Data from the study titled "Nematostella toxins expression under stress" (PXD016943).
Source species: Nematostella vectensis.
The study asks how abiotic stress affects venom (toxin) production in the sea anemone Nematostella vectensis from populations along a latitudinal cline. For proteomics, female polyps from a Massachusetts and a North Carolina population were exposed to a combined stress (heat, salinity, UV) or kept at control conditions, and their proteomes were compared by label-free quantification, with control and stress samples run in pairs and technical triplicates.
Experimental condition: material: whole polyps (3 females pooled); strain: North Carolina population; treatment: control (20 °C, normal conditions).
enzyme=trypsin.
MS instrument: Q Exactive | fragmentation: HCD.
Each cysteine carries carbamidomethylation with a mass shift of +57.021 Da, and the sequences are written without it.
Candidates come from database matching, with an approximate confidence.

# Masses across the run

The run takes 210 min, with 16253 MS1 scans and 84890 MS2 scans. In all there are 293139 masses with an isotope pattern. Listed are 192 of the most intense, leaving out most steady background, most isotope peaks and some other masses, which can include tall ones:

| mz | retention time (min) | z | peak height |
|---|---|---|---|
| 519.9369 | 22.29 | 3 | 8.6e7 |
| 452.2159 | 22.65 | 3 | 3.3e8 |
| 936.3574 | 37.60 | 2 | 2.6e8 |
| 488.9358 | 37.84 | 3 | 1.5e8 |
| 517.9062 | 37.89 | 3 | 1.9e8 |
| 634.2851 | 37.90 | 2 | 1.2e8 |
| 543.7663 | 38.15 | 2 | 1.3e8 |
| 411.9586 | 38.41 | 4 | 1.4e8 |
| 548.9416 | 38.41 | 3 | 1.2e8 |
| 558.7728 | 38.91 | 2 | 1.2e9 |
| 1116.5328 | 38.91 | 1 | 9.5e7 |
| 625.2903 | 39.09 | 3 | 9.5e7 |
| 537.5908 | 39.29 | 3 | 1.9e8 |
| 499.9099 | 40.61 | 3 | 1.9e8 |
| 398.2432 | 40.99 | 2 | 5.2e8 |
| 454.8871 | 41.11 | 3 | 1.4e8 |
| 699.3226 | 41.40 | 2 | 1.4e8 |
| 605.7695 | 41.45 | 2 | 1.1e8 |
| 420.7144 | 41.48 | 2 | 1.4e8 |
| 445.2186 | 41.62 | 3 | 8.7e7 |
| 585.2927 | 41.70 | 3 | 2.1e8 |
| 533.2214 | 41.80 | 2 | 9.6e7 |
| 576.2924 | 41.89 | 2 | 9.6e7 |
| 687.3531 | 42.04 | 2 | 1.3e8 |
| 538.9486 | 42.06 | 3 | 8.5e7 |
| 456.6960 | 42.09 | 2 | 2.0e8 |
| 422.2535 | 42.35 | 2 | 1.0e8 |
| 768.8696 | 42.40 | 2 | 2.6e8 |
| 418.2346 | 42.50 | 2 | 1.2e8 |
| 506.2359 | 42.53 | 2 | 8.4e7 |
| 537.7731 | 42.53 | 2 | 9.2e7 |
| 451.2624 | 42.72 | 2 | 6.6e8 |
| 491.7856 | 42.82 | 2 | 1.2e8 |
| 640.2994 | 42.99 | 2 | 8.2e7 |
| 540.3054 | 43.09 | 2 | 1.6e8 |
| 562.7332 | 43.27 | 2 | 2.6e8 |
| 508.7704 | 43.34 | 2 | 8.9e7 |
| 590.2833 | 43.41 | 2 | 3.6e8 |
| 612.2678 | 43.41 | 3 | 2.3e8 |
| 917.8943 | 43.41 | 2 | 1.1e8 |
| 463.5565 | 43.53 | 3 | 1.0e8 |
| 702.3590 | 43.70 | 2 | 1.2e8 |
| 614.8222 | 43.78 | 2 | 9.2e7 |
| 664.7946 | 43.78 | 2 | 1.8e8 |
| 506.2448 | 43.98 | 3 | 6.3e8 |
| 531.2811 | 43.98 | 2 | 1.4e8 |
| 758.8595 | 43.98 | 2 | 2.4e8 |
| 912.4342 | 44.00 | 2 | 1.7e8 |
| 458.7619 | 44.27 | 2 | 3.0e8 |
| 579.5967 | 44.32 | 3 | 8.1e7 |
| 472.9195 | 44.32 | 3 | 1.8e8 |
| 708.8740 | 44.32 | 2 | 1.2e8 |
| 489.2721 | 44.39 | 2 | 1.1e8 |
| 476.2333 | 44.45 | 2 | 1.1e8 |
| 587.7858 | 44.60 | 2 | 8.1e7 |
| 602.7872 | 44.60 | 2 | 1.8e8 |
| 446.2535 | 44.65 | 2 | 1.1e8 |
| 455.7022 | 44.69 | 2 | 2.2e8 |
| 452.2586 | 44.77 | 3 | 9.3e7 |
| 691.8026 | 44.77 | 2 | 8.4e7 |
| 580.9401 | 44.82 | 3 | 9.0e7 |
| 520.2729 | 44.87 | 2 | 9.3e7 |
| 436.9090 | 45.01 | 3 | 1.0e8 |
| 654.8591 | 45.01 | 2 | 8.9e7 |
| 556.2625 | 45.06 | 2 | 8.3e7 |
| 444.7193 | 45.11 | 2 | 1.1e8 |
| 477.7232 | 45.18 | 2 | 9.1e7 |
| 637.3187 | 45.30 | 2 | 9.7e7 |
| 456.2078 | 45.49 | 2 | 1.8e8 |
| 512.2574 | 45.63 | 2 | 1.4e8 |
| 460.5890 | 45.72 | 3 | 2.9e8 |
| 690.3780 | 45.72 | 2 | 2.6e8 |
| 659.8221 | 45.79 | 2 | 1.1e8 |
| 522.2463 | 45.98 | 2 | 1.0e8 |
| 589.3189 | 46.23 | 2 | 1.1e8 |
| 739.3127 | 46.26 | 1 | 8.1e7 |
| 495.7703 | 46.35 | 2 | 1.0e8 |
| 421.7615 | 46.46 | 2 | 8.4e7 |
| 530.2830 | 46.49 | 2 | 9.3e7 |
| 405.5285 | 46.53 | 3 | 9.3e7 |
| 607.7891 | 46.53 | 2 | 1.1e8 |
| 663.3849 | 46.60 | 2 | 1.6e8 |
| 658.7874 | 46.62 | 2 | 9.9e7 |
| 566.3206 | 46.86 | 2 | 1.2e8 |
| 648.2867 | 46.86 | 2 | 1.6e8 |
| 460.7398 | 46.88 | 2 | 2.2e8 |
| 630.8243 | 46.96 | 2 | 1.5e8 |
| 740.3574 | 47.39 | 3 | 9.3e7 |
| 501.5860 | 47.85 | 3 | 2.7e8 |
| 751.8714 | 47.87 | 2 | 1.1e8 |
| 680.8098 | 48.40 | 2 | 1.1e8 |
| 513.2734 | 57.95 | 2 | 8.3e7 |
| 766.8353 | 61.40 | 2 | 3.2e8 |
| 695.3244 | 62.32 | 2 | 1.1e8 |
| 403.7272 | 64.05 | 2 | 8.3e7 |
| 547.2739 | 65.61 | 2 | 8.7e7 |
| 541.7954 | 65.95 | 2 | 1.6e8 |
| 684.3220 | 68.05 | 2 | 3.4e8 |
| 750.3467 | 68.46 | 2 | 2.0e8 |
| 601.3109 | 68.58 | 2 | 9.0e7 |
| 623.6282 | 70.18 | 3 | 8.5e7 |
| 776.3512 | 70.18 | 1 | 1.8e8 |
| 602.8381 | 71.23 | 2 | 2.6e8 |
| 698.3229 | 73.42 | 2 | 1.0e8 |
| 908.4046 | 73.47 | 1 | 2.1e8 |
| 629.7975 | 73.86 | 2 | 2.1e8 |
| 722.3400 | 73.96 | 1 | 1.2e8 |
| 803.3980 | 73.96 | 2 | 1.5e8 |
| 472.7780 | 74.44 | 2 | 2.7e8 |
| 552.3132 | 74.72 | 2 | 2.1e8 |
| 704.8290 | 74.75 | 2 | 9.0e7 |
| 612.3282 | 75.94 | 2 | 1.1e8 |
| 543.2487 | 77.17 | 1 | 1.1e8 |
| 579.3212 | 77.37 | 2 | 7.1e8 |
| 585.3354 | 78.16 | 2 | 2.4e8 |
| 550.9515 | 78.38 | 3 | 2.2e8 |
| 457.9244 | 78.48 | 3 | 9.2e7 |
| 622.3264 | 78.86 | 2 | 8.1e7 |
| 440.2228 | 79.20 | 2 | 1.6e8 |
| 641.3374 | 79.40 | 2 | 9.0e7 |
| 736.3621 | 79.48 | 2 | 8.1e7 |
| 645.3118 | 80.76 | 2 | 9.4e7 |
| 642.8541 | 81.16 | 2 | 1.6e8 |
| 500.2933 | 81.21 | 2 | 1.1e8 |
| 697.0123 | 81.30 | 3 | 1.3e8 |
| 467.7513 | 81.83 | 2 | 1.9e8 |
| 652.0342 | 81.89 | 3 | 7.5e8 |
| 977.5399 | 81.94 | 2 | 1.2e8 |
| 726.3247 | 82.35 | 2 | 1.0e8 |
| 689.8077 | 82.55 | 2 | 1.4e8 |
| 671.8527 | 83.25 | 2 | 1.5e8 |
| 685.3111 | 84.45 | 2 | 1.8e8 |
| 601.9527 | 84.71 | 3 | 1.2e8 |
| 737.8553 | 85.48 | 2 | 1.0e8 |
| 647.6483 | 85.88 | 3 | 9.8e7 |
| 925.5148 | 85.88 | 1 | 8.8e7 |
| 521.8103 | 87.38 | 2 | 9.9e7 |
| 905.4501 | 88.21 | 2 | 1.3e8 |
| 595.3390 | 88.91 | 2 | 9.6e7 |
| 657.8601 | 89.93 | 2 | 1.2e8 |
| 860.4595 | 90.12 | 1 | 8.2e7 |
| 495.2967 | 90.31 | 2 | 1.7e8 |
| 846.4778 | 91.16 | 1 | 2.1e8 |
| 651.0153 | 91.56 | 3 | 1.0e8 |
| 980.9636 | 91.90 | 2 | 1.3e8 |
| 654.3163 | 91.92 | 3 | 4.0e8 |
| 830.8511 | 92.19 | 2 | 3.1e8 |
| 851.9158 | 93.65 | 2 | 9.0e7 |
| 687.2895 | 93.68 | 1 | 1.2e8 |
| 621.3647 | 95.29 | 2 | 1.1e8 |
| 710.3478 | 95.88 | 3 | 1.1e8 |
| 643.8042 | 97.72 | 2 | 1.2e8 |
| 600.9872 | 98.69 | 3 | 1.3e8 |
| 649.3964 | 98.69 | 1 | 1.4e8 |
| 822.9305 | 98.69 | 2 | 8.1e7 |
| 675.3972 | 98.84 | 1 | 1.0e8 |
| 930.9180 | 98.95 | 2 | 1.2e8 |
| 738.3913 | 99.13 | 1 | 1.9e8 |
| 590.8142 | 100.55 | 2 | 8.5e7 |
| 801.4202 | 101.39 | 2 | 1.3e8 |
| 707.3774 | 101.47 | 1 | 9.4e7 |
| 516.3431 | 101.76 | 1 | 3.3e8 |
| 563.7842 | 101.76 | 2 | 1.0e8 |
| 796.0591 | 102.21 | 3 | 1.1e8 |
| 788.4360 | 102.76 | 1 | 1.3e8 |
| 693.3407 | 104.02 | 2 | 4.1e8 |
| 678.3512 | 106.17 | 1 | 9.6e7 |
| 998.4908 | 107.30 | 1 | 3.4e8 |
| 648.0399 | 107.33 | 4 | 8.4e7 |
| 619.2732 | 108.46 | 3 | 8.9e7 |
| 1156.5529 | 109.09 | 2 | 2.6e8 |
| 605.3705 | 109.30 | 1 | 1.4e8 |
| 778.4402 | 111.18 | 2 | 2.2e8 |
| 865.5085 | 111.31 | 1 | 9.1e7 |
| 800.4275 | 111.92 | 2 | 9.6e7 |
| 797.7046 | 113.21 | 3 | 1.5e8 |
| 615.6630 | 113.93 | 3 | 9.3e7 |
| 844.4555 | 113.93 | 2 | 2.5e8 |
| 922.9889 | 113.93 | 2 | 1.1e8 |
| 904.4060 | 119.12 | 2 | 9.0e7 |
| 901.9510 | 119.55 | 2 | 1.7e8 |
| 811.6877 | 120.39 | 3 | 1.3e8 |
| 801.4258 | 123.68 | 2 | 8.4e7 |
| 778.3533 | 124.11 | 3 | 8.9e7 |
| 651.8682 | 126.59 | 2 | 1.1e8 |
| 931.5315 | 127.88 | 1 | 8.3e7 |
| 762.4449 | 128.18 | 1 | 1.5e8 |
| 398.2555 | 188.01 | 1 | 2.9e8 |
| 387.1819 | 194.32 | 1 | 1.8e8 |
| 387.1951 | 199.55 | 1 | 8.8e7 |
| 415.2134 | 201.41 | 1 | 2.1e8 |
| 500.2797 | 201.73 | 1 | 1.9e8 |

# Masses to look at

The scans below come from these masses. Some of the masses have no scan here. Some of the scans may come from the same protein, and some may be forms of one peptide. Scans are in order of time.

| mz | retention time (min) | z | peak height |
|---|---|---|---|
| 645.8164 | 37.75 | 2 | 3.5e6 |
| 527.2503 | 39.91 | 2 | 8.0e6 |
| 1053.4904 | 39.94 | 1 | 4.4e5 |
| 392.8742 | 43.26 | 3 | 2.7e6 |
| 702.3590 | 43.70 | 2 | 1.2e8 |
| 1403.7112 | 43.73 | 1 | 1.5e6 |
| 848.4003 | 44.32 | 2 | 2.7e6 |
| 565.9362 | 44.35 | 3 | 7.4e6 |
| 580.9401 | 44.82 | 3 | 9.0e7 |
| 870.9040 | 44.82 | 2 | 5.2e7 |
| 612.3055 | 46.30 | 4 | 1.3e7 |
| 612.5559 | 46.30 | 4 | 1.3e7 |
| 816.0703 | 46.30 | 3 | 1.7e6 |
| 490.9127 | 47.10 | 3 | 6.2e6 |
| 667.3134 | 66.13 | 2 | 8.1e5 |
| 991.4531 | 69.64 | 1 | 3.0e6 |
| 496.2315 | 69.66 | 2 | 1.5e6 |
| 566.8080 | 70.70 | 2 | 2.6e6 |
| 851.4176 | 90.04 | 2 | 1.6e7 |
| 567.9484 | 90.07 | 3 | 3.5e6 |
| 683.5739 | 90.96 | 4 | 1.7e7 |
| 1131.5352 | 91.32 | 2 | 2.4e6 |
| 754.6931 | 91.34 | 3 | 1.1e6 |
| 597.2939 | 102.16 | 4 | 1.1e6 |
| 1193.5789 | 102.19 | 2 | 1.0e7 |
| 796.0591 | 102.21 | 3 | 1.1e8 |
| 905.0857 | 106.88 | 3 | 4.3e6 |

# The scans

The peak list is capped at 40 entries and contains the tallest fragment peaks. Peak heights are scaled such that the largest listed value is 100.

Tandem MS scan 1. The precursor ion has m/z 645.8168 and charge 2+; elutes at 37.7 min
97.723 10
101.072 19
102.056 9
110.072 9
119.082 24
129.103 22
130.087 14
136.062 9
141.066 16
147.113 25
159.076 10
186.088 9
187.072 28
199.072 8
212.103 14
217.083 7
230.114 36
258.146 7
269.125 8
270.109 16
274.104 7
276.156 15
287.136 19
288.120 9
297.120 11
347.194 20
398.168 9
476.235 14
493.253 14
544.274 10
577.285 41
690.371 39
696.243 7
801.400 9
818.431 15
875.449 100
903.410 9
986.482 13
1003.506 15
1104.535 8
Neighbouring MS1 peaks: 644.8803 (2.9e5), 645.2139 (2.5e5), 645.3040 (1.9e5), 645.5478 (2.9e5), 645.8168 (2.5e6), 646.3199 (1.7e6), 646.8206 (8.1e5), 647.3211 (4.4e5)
Call: ADTQGQLTEAEK
Confidence: high, 99%
Protein: Tropomyosin (NEMVEDRAFT_v1g237239, Q6S5G5)
Fragment annotation: y1 = 147.11, y2 = 276.16, y3 = 347.19, y4 = 476.24, y5 = 577.29, y6 = 690.37, y7 = 818.43, y8 = 875.45, y9 = 1003.51, b2 = 187.07, b3 = 288.12, y1-18 = 129.10, y1-17 = 130.09, y2-18 = 258.15, y7-17 = 801.40, y9-17 = 986.48, y9-18^2 = 493.25, y10-17^2 = 544.27, b3-18 = 270.11, b4-18 = 398.17, a2 = 159.08, QG internal = 186.09, DT-18 internal = 199.07, TQ-18 internal = 212.10, DT internal = 217.08, TQ internal = 230.11, TQG-18 internal = 269.13, TQG internal = 287.14, Imm-Q = 101.07, Imm-E = 102.06

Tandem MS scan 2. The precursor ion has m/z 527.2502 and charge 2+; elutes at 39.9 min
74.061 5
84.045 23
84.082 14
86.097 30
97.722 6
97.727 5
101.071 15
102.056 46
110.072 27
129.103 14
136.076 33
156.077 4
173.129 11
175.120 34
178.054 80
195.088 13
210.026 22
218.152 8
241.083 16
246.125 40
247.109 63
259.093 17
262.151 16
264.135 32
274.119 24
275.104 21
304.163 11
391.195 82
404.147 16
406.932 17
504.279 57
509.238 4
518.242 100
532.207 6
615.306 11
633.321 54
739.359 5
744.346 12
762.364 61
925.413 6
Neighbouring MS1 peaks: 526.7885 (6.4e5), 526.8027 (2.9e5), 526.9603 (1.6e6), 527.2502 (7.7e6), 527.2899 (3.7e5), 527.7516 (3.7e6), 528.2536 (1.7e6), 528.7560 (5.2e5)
Call: QYEEISER
Confidence: high, 99%
Protein: Tropomyosin (NEMVEDRAFT_v1g237239, Q6S5G5)
Fragment annotation: y1 = 175.12, y2 = 304.16, y3 = 391.20, y4 = 504.28, y5 = 633.32, y6 = 762.36, y5-18 = 615.31, b2-18 = 274.12, b2-17 = 275.10, b3-17 = 404.15, b4-18 = 532.21, a1 = 101.07, a2 = 264.14, parent-18^2 = 518.24, EE-18 internal = 241.08, EE internal = 259.09, Imm-E-18 = 84.05, Imm-L/I = 86.10, Imm-E = 102.06, Imm-Y = 136.08

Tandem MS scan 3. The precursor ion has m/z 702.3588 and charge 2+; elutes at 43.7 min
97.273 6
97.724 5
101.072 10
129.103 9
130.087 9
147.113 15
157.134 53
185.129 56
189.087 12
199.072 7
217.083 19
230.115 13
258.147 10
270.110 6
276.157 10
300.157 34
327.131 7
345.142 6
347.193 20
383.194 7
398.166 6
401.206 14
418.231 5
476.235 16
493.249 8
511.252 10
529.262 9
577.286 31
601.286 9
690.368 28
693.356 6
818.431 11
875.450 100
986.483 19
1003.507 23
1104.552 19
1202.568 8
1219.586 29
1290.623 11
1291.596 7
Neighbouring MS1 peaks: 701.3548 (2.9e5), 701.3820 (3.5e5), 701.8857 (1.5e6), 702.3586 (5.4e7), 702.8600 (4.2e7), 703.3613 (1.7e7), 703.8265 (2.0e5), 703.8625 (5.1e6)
Relative to scan 1, the neutral mass is about 113.08 Da heavier. Shared peaks include scan 1's y2, y3, y4, y5, y6, y7, y8 and y9. Shifted by that mass: scan 1's b2 to 300.16 (b3 here), b3 to 401.21 (b4 here).
Call: LADTQGQLTEAEK
Confidence: high, 99%
Protein: Tropomyosin (NEMVEDRAFT_v1g237239, Q6S5G5)
Fragment annotation: y1 = 147.11, y2 = 276.16, y3 = 347.19, y4 = 476.24, y5 = 577.29, y6 = 690.37, y7 = 818.43, y8 = 875.45, y9 = 1003.51, y10 = 1104.55, y11 = 1219.59, y12 = 1290.62, b2 = 185.13, b3 = 300.16, b4 = 401.21, b5 = 529.26, y1-18 = 129.10, y1-17 = 130.09, y2-18 = 258.15, y9-17 = 986.48, y9-18^2 = 493.25, y11-17 = 1202.57, y11-18^2 = 601.29, b4-18 = 383.19, b5-18 = 511.25, a2 = 157.13, parent-18^2 = 693.36, DT-28 internal = 189.09, DT-18 internal = 199.07, DT internal = 217.08, TQ internal = 230.12, DTQ-18 internal = 327.13, DTQ internal = 345.14, Imm-Q = 101.07

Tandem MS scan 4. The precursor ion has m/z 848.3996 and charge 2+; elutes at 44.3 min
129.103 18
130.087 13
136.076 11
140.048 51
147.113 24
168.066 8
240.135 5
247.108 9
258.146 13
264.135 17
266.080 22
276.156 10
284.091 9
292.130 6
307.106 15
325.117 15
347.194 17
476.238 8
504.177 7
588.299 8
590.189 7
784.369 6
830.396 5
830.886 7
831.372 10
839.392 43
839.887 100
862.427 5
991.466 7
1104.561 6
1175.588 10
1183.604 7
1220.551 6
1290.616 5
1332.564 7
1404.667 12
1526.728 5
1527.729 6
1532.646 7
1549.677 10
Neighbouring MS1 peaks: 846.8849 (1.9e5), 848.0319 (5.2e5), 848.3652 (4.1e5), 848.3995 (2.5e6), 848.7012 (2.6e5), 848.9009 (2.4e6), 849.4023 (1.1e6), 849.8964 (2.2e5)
Call: QYNDALERTEEAEK
Confidence: high, 99%
Protein: Tropomyosin (NEMVEDRAFT_v1g237239, Q6S5G5)
Fragment annotation: y1 = 147.11, y2 = 276.16, y3 = 347.19, y4 = 476.24, y7 = 862.43, y8 = 991.47, y9 = 1104.56, y10 = 1175.59, y10^2 = 588.30, y11 = 1290.62, y12 = 1404.67, y13^2 = 784.37, b2 = 292.13, b10 = 1220.55, b13 = 1549.68, y1-18 = 129.10, y1-17 = 130.09, y2-18 = 258.15, b4-17 = 504.18, b11-17 = 1332.56, b13-17 = 1532.65, a2 = 264.14, parent-18^2 = 839.39, parent-17^2 = 839.89, Imm-Y = 136.08

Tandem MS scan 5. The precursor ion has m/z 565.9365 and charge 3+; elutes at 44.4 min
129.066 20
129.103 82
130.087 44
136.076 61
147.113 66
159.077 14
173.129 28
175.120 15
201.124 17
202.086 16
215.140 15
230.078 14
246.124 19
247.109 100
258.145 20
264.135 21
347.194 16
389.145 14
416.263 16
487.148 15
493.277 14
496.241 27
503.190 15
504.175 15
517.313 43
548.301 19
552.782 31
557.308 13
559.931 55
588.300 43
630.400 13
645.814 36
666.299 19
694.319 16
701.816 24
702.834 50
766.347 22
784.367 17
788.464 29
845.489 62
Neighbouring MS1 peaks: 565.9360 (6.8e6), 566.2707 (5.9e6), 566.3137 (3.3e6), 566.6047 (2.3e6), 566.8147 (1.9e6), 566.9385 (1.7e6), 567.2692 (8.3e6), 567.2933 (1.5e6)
Same neutral mass as scan 4, at another charge and at about the same time. Recurring here: scan 4's y1, y3, y10^2 and y13^2.
Call: QYNDALERTEEAEK
Confidence: high, 99%
Protein: Tropomyosin (NEMVEDRAFT_v1g237239, Q6S5G5)
Fragment annotation: y1 = 147.11, y3 = 347.19, y8^2 = 496.24, y9^2 = 552.78, y10^2 = 588.30, y11^2 = 645.81, y12^2 = 702.83, y13^2 = 784.37, y1-18 = 129.10, y1-17 = 130.09, y2-18 = 258.15, y12-17^2 = 694.32, b3-17 = 389.15, b4-18 = 503.19, b4-17 = 504.18, b11-18^2 = 666.30, b12-18^2 = 701.82, a2 = 264.14, parent-18^3 = 559.93, ND internal = 230.08, Imm-Y = 136.08

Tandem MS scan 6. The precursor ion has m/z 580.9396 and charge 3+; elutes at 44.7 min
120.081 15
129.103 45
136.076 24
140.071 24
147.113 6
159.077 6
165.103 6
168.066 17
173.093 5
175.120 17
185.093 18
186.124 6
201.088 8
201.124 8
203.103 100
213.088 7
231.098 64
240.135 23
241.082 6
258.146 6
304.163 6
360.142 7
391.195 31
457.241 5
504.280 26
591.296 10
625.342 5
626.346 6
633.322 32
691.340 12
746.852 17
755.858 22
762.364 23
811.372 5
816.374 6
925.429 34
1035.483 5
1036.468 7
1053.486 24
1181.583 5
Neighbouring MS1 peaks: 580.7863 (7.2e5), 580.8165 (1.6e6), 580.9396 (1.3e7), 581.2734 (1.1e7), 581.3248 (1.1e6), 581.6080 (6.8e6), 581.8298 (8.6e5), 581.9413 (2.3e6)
Compared with scan 2, this peptide measures about 687.31 Da heavier. Shared peaks include that scan's y1, y2, y3, y4, y5 and y6.
Call: TEEAEKQYEEISER
Confidence: high, 99%
Protein: Tropomyosin (NEMVEDRAFT_v1g237239, Q6S5G5)
Fragment annotation: y1 = 175.12, y2 = 304.16, y3 = 391.20, y4 = 504.28, y5 = 633.32, y6 = 762.36, y7 = 925.43, y8 = 1053.49, y9 = 1181.58, y9^2 = 591.30, y11^2 = 691.34, y12^2 = 755.86, b2 = 231.10, b3 = 360.14, b7 = 816.37, y8-18 = 1035.48, y8-17 = 1036.47, y12-18^2 = 746.85, y13-18^2 = 811.37, b2-18 = 213.09, a2 = 203.10, EA-28 internal = 173.09, EA internal = 201.09, IS internal = 201.12, EK-18 internal = 240.14, EK internal = 258.15, AEKQ internal = 457.24, Imm-Y = 136.08

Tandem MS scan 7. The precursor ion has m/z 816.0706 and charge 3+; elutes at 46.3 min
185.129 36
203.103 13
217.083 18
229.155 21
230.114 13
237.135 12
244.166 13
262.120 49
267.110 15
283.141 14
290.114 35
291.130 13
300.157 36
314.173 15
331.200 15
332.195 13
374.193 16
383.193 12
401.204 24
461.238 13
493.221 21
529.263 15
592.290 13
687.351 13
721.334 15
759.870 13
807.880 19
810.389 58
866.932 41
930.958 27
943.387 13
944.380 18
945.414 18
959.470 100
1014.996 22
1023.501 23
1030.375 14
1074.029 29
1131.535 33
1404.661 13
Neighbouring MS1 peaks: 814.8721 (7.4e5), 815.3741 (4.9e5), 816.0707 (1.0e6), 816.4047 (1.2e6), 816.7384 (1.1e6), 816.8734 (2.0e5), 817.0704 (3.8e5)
Against scan 3, the neutral mass is about 1042.49 Da heavier. The peaks in common include that scan's b2, b3, b4 and b5.
Call: LADTQGQLTEAEKQADESERAR
Confidence: fairly high, 90%
Protein: Tropomyosin (NEMVEDRAFT_v1g237239, Q6S5G5)
Fragment annotation: y6^2 = 374.19, y13^2 = 759.87, y14^2 = 810.39, y15^2 = 866.93, y16^2 = 930.96, y17^2 = 959.47, y18^2 = 1023.50, y19^2 = 1074.03, y20^2 = 1131.54, b2 = 185.13, b3 = 300.16, b4 = 401.20, b5 = 529.26, y18-17^2 = 1015.00, b4-18 = 383.19, DT internal = 217.08, TQ internal = 230.11

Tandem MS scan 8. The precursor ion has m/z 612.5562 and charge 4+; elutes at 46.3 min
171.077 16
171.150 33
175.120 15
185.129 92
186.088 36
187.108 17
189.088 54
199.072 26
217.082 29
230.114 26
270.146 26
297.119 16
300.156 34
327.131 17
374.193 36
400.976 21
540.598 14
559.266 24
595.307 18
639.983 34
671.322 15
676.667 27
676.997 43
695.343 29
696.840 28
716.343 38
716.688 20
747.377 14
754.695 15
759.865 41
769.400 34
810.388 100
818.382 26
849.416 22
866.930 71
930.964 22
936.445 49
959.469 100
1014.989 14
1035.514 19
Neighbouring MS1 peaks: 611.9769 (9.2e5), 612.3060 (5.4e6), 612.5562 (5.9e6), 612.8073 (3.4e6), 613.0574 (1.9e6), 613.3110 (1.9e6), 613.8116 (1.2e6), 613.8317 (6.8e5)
Call: LADTQGQLTEAEKQADESERAR with an M+1 precursor
Confidence: high, 99%
Protein: Tropomyosin (NEMVEDRAFT_v1g237239, Q6S5G5)
Fragment annotation: y1 = 175.12, y6 = 747.38, y6^2 = 374.19, y10^2 = 595.31, y12^2 = 695.34, y13^2 = 759.87, y14^2 = 810.39, y14^3 = 540.60, y15^2 = 866.93, y16^2 = 930.96, y17^2 = 959.47, y17^3 = 639.98, y20^3 = 754.70, b2 = 185.13, b3 = 300.16, y18-17^2 = 1014.99, QG internal = 186.09, DT-28 internal = 189.09, DT-18 internal = 199.07, DT internal = 217.08, TQ internal = 230.11

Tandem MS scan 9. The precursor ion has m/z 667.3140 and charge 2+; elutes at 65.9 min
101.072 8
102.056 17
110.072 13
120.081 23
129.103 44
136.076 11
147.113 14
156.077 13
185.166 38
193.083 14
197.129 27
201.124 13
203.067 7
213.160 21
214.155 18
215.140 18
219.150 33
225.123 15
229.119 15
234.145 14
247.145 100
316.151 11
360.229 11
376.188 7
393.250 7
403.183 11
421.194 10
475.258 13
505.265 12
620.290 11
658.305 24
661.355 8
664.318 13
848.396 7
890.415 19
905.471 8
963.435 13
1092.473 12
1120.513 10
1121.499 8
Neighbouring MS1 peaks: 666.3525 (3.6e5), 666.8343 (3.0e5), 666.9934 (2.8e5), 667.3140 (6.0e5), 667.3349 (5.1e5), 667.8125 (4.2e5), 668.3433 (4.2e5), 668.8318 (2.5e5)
Call: QLEDDLDAAESK
Confidence: high, 99%
Protein: Tropomyosin (NEMVEDRAFT_v1g237239, Q6S5G5)
Fragment annotation: y1 = 147.11, y2 = 234.15, y5 = 505.27, y6 = 620.29, y8 = 848.40, y9 = 963.44, y10 = 1092.47, y1-18 = 129.10, b2-17 = 225.12, a1 = 101.07, a2 = 214.16, parent-18^2 = 658.31, Imm-E = 102.06

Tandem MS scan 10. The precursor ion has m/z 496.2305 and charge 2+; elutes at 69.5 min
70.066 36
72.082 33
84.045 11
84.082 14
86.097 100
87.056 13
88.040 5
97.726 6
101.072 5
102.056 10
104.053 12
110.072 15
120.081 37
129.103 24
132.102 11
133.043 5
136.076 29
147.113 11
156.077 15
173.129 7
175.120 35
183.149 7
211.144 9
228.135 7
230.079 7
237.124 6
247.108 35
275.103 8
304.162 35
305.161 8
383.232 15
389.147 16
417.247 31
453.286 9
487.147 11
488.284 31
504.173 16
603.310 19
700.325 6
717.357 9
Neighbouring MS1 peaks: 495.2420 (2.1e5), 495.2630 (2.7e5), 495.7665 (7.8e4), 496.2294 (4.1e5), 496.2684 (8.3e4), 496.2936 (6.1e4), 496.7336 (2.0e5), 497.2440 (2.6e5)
Call: [-17.0265]-QYNDALER
Confidence: high, 99%
Protein: Tropomyosin (NEMVEDRAFT_v1g237239, Q6S5G5)
Fragment annotation: y1 = 175.12, y2 = 304.16, y3 = 417.25, y4 = 488.28, y5 = 603.31, y6 = 717.36, b2 = 275.10, b3 = 389.15, b4 = 504.17, y6-17 = 700.33, b4-17 = 487.15, a1 = 84.05, a2 = 247.11, ND internal = 230.08, Imm-L/I = 86.10, Imm-N = 87.06, Imm-D = 88.04, Imm-Q = 101.07, Imm-E = 102.06, Imm-Y = 136.08

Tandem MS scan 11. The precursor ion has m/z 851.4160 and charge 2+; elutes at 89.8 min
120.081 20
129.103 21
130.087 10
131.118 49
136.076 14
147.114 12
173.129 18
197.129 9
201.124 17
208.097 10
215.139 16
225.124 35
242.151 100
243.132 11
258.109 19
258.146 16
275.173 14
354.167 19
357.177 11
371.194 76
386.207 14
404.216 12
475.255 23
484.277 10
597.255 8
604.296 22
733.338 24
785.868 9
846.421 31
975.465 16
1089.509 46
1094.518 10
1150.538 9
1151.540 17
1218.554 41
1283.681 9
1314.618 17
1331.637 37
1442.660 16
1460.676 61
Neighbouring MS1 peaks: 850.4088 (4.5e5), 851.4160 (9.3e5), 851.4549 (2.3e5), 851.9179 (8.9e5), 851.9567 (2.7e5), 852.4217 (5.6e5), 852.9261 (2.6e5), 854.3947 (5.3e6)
Call: LQELENELEEAEQK
Confidence: high, 99%
Protein: Tropomyosin (NEMVEDRAFT_v1g237239, Q6S5G5)
Fragment annotation: y1 = 147.11, y2 = 275.17, y3 = 404.22, y4 = 475.26, y5 = 604.30, y6 = 733.34, y7 = 846.42, y8 = 975.47, y9 = 1089.51, y10 = 1218.55, y11 = 1331.64, y12 = 1460.68, b2 = 242.15, b3 = 371.19, b4 = 484.28, y1-18 = 129.10, y1-17 = 130.09, y2-17 = 258.15, y3-18 = 386.21, y11-17 = 1314.62, y12-18 = 1442.66, y13-18^2 = 785.87, b2-17 = 225.12, b3-17 = 354.17, QE internal = 258.11, LEN internal = 357.18

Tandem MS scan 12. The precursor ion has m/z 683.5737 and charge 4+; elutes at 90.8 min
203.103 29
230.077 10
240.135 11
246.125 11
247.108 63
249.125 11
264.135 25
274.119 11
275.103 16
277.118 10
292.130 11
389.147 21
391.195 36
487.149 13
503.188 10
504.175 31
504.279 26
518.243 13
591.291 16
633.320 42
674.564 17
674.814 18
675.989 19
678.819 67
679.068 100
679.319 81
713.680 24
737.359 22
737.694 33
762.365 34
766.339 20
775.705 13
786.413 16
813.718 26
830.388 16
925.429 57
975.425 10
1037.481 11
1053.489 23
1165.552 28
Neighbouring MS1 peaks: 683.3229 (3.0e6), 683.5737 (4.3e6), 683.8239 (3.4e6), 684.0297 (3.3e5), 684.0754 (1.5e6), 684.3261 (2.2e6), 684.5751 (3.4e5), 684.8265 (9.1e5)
Call: QYNDALERTEEAEKQYEEISER with an M+1 precursor
Confidence: high, 99%
Protein: Tropomyosin (NEMVEDRAFT_v1g237239, Q6S5G5)
Fragment annotation: y3 = 391.20, y4 = 504.28, y5 = 633.32, y6 = 762.37, y7 = 925.43, y8 = 1053.49, y9^2 = 591.29, y16^3 = 675.99, y17^3 = 713.68, y18^3 = 737.36, y19^3 = 775.71, y20^3 = 813.72, b2 = 292.13, y8-18^2 = 518.24, b2-18 = 274.12, b2-17 = 275.10, b3-17 = 389.15, b4-18 = 503.19, b4-17 = 504.18, b13-18^2 = 766.34, b14-18^2 = 830.39, a2 = 264.14, parent-18^4 = 678.82, parent-17^4 = 679.07, ND internal = 230.08, parent-17^4+i = 679.32, y18^3+i = 737.69

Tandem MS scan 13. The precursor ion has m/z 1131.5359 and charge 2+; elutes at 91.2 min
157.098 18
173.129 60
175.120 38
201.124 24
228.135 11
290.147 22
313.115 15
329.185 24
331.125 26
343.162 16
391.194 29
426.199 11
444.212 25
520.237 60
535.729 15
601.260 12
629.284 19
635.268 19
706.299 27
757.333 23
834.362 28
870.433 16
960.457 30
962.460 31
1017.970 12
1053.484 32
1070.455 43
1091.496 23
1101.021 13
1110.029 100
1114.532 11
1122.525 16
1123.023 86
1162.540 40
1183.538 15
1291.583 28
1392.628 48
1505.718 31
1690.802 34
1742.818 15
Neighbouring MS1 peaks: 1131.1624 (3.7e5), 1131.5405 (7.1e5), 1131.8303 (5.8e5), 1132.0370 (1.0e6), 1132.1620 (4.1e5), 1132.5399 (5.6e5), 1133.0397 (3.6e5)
Call: [+43.0058]-LADTQGQLTEAEKQADESER
Confidence: fairly high, 90%
Protein: Tropomyosin (NEMVEDRAFT_v1g237239, Q6S5G5)
Fragment annotation: y1 = 175.12, y3 = 391.19, y4 = 520.24, y5 = 635.27, y6 = 706.30, y7 = 834.36, y8 = 962.46, y9 = 1091.50, y10 = 1162.54, y11 = 1291.58, y12 = 1392.63, y13 = 1505.72, y15 = 1690.80, y17^2 = 960.46, y18^2 = 1017.97, y19^2 = 1053.48, b1 = 157.10, b2 = 228.14, b3 = 343.16, b4 = 444.21, b6 = 629.28, b8 = 870.43, b16 = 1742.82, b4-18 = 426.20, parent-18^2 = 1122.53, parent-17^2 = 1123.02, AEK internal = 329.19

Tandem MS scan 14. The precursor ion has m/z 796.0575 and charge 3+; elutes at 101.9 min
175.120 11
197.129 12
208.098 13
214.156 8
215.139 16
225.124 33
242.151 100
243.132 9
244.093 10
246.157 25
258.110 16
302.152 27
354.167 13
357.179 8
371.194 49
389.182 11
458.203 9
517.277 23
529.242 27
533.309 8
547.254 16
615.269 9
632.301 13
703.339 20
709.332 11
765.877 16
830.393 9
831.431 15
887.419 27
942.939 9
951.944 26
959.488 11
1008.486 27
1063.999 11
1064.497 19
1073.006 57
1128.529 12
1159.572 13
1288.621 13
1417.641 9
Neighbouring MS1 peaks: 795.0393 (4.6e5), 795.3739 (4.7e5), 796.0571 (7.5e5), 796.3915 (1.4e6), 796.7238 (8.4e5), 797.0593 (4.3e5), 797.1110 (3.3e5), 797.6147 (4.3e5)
Against scan 11, this peptide measures about 684.33 Da heavier. Recurring here: that scan's b2 and b3. Moved by the same mass: that scan's y1 to 831.43 (y8 here), y2 to 959.49 (y9 here), y4 to 1159.57 (y11 here), y5 to 1288.62 (y12 here), y6 to 1417.64 (y13 here).
Call: LQELENELEEAEQKADAAEAR
Confidence: high, 99%
Protein: Tropomyosin (NEMVEDRAFT_v1g237239, Q6S5G5)
Fragment annotation: y1 = 175.12, y2 = 246.16, y5 = 517.28, y6 = 632.30, y7 = 703.34, y8 = 831.43, y9 = 959.49, y11 = 1159.57, y12 = 1288.62, y13 = 1417.64, y13^2 = 709.33, y14^2 = 765.88, y15^2 = 830.39, y16^2 = 887.42, y17^2 = 951.94, y18^2 = 1008.49, y19^2 = 1073.01, b2 = 242.15, b3 = 371.19, y6-17 = 615.27, y17-18^2 = 942.94, y19-18^2 = 1064.00, y19-17^2 = 1064.50, y20-17^2 = 1128.53, b2-17 = 225.12, b3-17 = 354.17, a2 = 214.16, EN internal = 244.09, QE internal = 258.11, LEN internal = 357.18

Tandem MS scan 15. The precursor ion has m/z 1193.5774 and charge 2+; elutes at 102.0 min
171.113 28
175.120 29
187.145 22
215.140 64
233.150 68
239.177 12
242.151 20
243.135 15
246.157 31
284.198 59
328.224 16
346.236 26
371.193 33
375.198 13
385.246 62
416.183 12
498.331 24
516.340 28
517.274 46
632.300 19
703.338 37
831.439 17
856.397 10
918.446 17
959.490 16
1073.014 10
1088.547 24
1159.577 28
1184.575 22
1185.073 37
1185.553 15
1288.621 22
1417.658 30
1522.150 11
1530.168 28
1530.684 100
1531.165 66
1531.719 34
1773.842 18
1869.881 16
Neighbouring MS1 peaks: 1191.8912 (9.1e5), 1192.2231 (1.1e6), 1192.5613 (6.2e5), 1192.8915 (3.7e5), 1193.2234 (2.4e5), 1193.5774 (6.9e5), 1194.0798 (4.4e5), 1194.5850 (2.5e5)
The same neutral mass as scan 14, at another charge and at about the same time. Shared peaks include that scan's y6, y7, y8, y9, y11, y12, y13 and y19^2.
Call: LQELENELEEAEQKADAAEAR
Confidence: high, 99%
Protein: Tropomyosin (NEMVEDRAFT_v1g237239, Q6S5G5)
Fragment annotation: y1 = 175.12, y2 = 246.16, y3 = 375.20, y5 = 517.27, y6 = 632.30, y7 = 703.34, y8 = 831.44, y9 = 959.49, y10 = 1088.55, y11 = 1159.58, y12 = 1288.62, y13 = 1417.66, y16 = 1773.84, y19^2 = 1073.01, b2 = 242.15, b3 = 371.19, b7 = 856.40, b16 = 1869.88, parent-18^2 = 1184.58, parent-17^2 = 1185.07, EL-28 internal = 215.14, EL internal = 243.14

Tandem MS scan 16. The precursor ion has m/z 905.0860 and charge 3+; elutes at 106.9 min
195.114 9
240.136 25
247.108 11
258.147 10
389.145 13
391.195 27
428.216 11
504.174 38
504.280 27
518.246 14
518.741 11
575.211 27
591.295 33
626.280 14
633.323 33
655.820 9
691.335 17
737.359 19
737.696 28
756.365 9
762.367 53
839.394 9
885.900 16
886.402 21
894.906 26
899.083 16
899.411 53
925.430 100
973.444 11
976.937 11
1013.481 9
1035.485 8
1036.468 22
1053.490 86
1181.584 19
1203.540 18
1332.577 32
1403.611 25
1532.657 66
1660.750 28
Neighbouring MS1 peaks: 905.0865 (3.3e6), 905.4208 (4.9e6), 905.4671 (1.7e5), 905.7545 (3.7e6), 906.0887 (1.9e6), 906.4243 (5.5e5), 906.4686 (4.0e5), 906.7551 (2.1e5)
Relative to scan 6, the neutral mass is about 972.44 Da heavier. The peaks in common include that scan's y4, y5, y6, y7, y8, y9, y9^2 and y11^2. Moved by the same mass: scan 6's b2 to 1203.54 (b10 here), b3 to 1332.58 (b11 here).
Call: [-17.0265]-QYNDALERTEEAEKQYEEISER
Confidence: high, 99%
Protein: Tropomyosin (NEMVEDRAFT_v1g237239, Q6S5G5)
Fragment annotation: y3 = 391.20, y4 = 504.28, y5 = 633.32, y6 = 762.37, y7 = 925.43, y8 = 1053.49, y9 = 1181.58, y9^2 = 591.30, y10^2 = 655.82, y11^2 = 691.34, y16^2 = 1013.48, b3 = 389.15, b4 = 504.17, b5 = 575.21, b8 = 973.44, b10 = 1203.54, b11 = 1332.58, b12 = 1403.61, b13 = 1532.66, b14 = 1660.75, b15^2 = 894.91, y8-18 = 1035.49, y8-17 = 1036.47, y8-18^2 = 518.25, b15-18^2 = 885.90, b15-17^2 = 886.40, a2 = 247.11, parent-18^3 = 899.08, parent-17^3 = 899.41, EK-18 internal = 240.14, EK internal = 258.15

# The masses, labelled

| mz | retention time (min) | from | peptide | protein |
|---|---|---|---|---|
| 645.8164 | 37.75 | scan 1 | ADTQGQLTEAEK | Tropomyosin (Q6S5G5) |
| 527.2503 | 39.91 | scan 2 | QYEEISER | Tropomyosin (Q6S5G5) |
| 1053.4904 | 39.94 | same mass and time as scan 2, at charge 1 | QYEEISER | Tropomyosin (Q6S5G5) |
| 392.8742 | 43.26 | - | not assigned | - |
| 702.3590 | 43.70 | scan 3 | LADTQGQLTEAEK | Tropomyosin (Q6S5G5) |
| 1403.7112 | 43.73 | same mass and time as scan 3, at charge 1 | LADTQGQLTEAEK | Tropomyosin (Q6S5G5) |
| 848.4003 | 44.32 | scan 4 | QYNDALERTEEAEK | Tropomyosin (Q6S5G5) |
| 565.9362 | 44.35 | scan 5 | QYNDALERTEEAEK | Tropomyosin (Q6S5G5) |
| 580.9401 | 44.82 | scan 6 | TEEAEKQYEEISER | Tropomyosin (Q6S5G5) |
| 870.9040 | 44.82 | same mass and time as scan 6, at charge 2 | TEEAEKQYEEISER | Tropomyosin (Q6S5G5) |
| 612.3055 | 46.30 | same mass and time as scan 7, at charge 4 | LADTQGQLTEAEKQADESERAR | Tropomyosin (Q6S5G5) |
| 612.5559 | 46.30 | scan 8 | LADTQGQLTEAEKQADESERAR with an M+1 precursor | Tropomyosin (Q6S5G5) |
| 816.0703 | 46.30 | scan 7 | LADTQGQLTEAEKQADESERAR | Tropomyosin (Q6S5G5) |
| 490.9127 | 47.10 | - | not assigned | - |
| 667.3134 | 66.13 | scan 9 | QLEDDLDAAESK | Tropomyosin (Q6S5G5) |
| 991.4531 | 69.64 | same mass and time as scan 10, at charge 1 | [-17.0265]-QYNDALER | Tropomyosin (Q6S5G5) |
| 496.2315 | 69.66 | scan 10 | [-17.0265]-QYNDALER | Tropomyosin (Q6S5G5) |
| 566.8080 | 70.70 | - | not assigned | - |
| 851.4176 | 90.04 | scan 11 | LQELENELEEAEQK | Tropomyosin (Q6S5G5) |
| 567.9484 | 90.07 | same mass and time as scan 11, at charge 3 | LQELENELEEAEQK | Tropomyosin (Q6S5G5) |
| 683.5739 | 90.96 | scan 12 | QYNDALERTEEAEKQYEEISER with an M+1 precursor | Tropomyosin (Q6S5G5) |
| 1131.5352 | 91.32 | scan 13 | [+43.0058]-LADTQGQLTEAEKQADESER | Tropomyosin (Q6S5G5) |
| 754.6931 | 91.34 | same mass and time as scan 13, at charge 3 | [+43.0058]-LADTQGQLTEAEKQADESER | Tropomyosin (Q6S5G5) |
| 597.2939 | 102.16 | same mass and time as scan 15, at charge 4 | LQELENELEEAEQKADAAEAR | Tropomyosin (Q6S5G5) |
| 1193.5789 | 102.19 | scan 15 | LQELENELEEAEQKADAAEAR | Tropomyosin (Q6S5G5) |
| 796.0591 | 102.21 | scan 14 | LQELENELEEAEQKADAAEAR | Tropomyosin (Q6S5G5) |
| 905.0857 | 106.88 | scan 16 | [-17.0265]-QYNDALERTEEAEKQYEEISER | Tropomyosin (Q6S5G5) |

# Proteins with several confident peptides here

- Scans 1, 2, 3, 4, 5, 6, 7, 8, 9, 10, 11, 12, 13, 14, 15 and 16: 12 peptides of Tropomyosin (NEMVEDRAFT_v1g237239, Q6S5G5). These scans cover residues 52-85 and 105-147 of its 242 residues.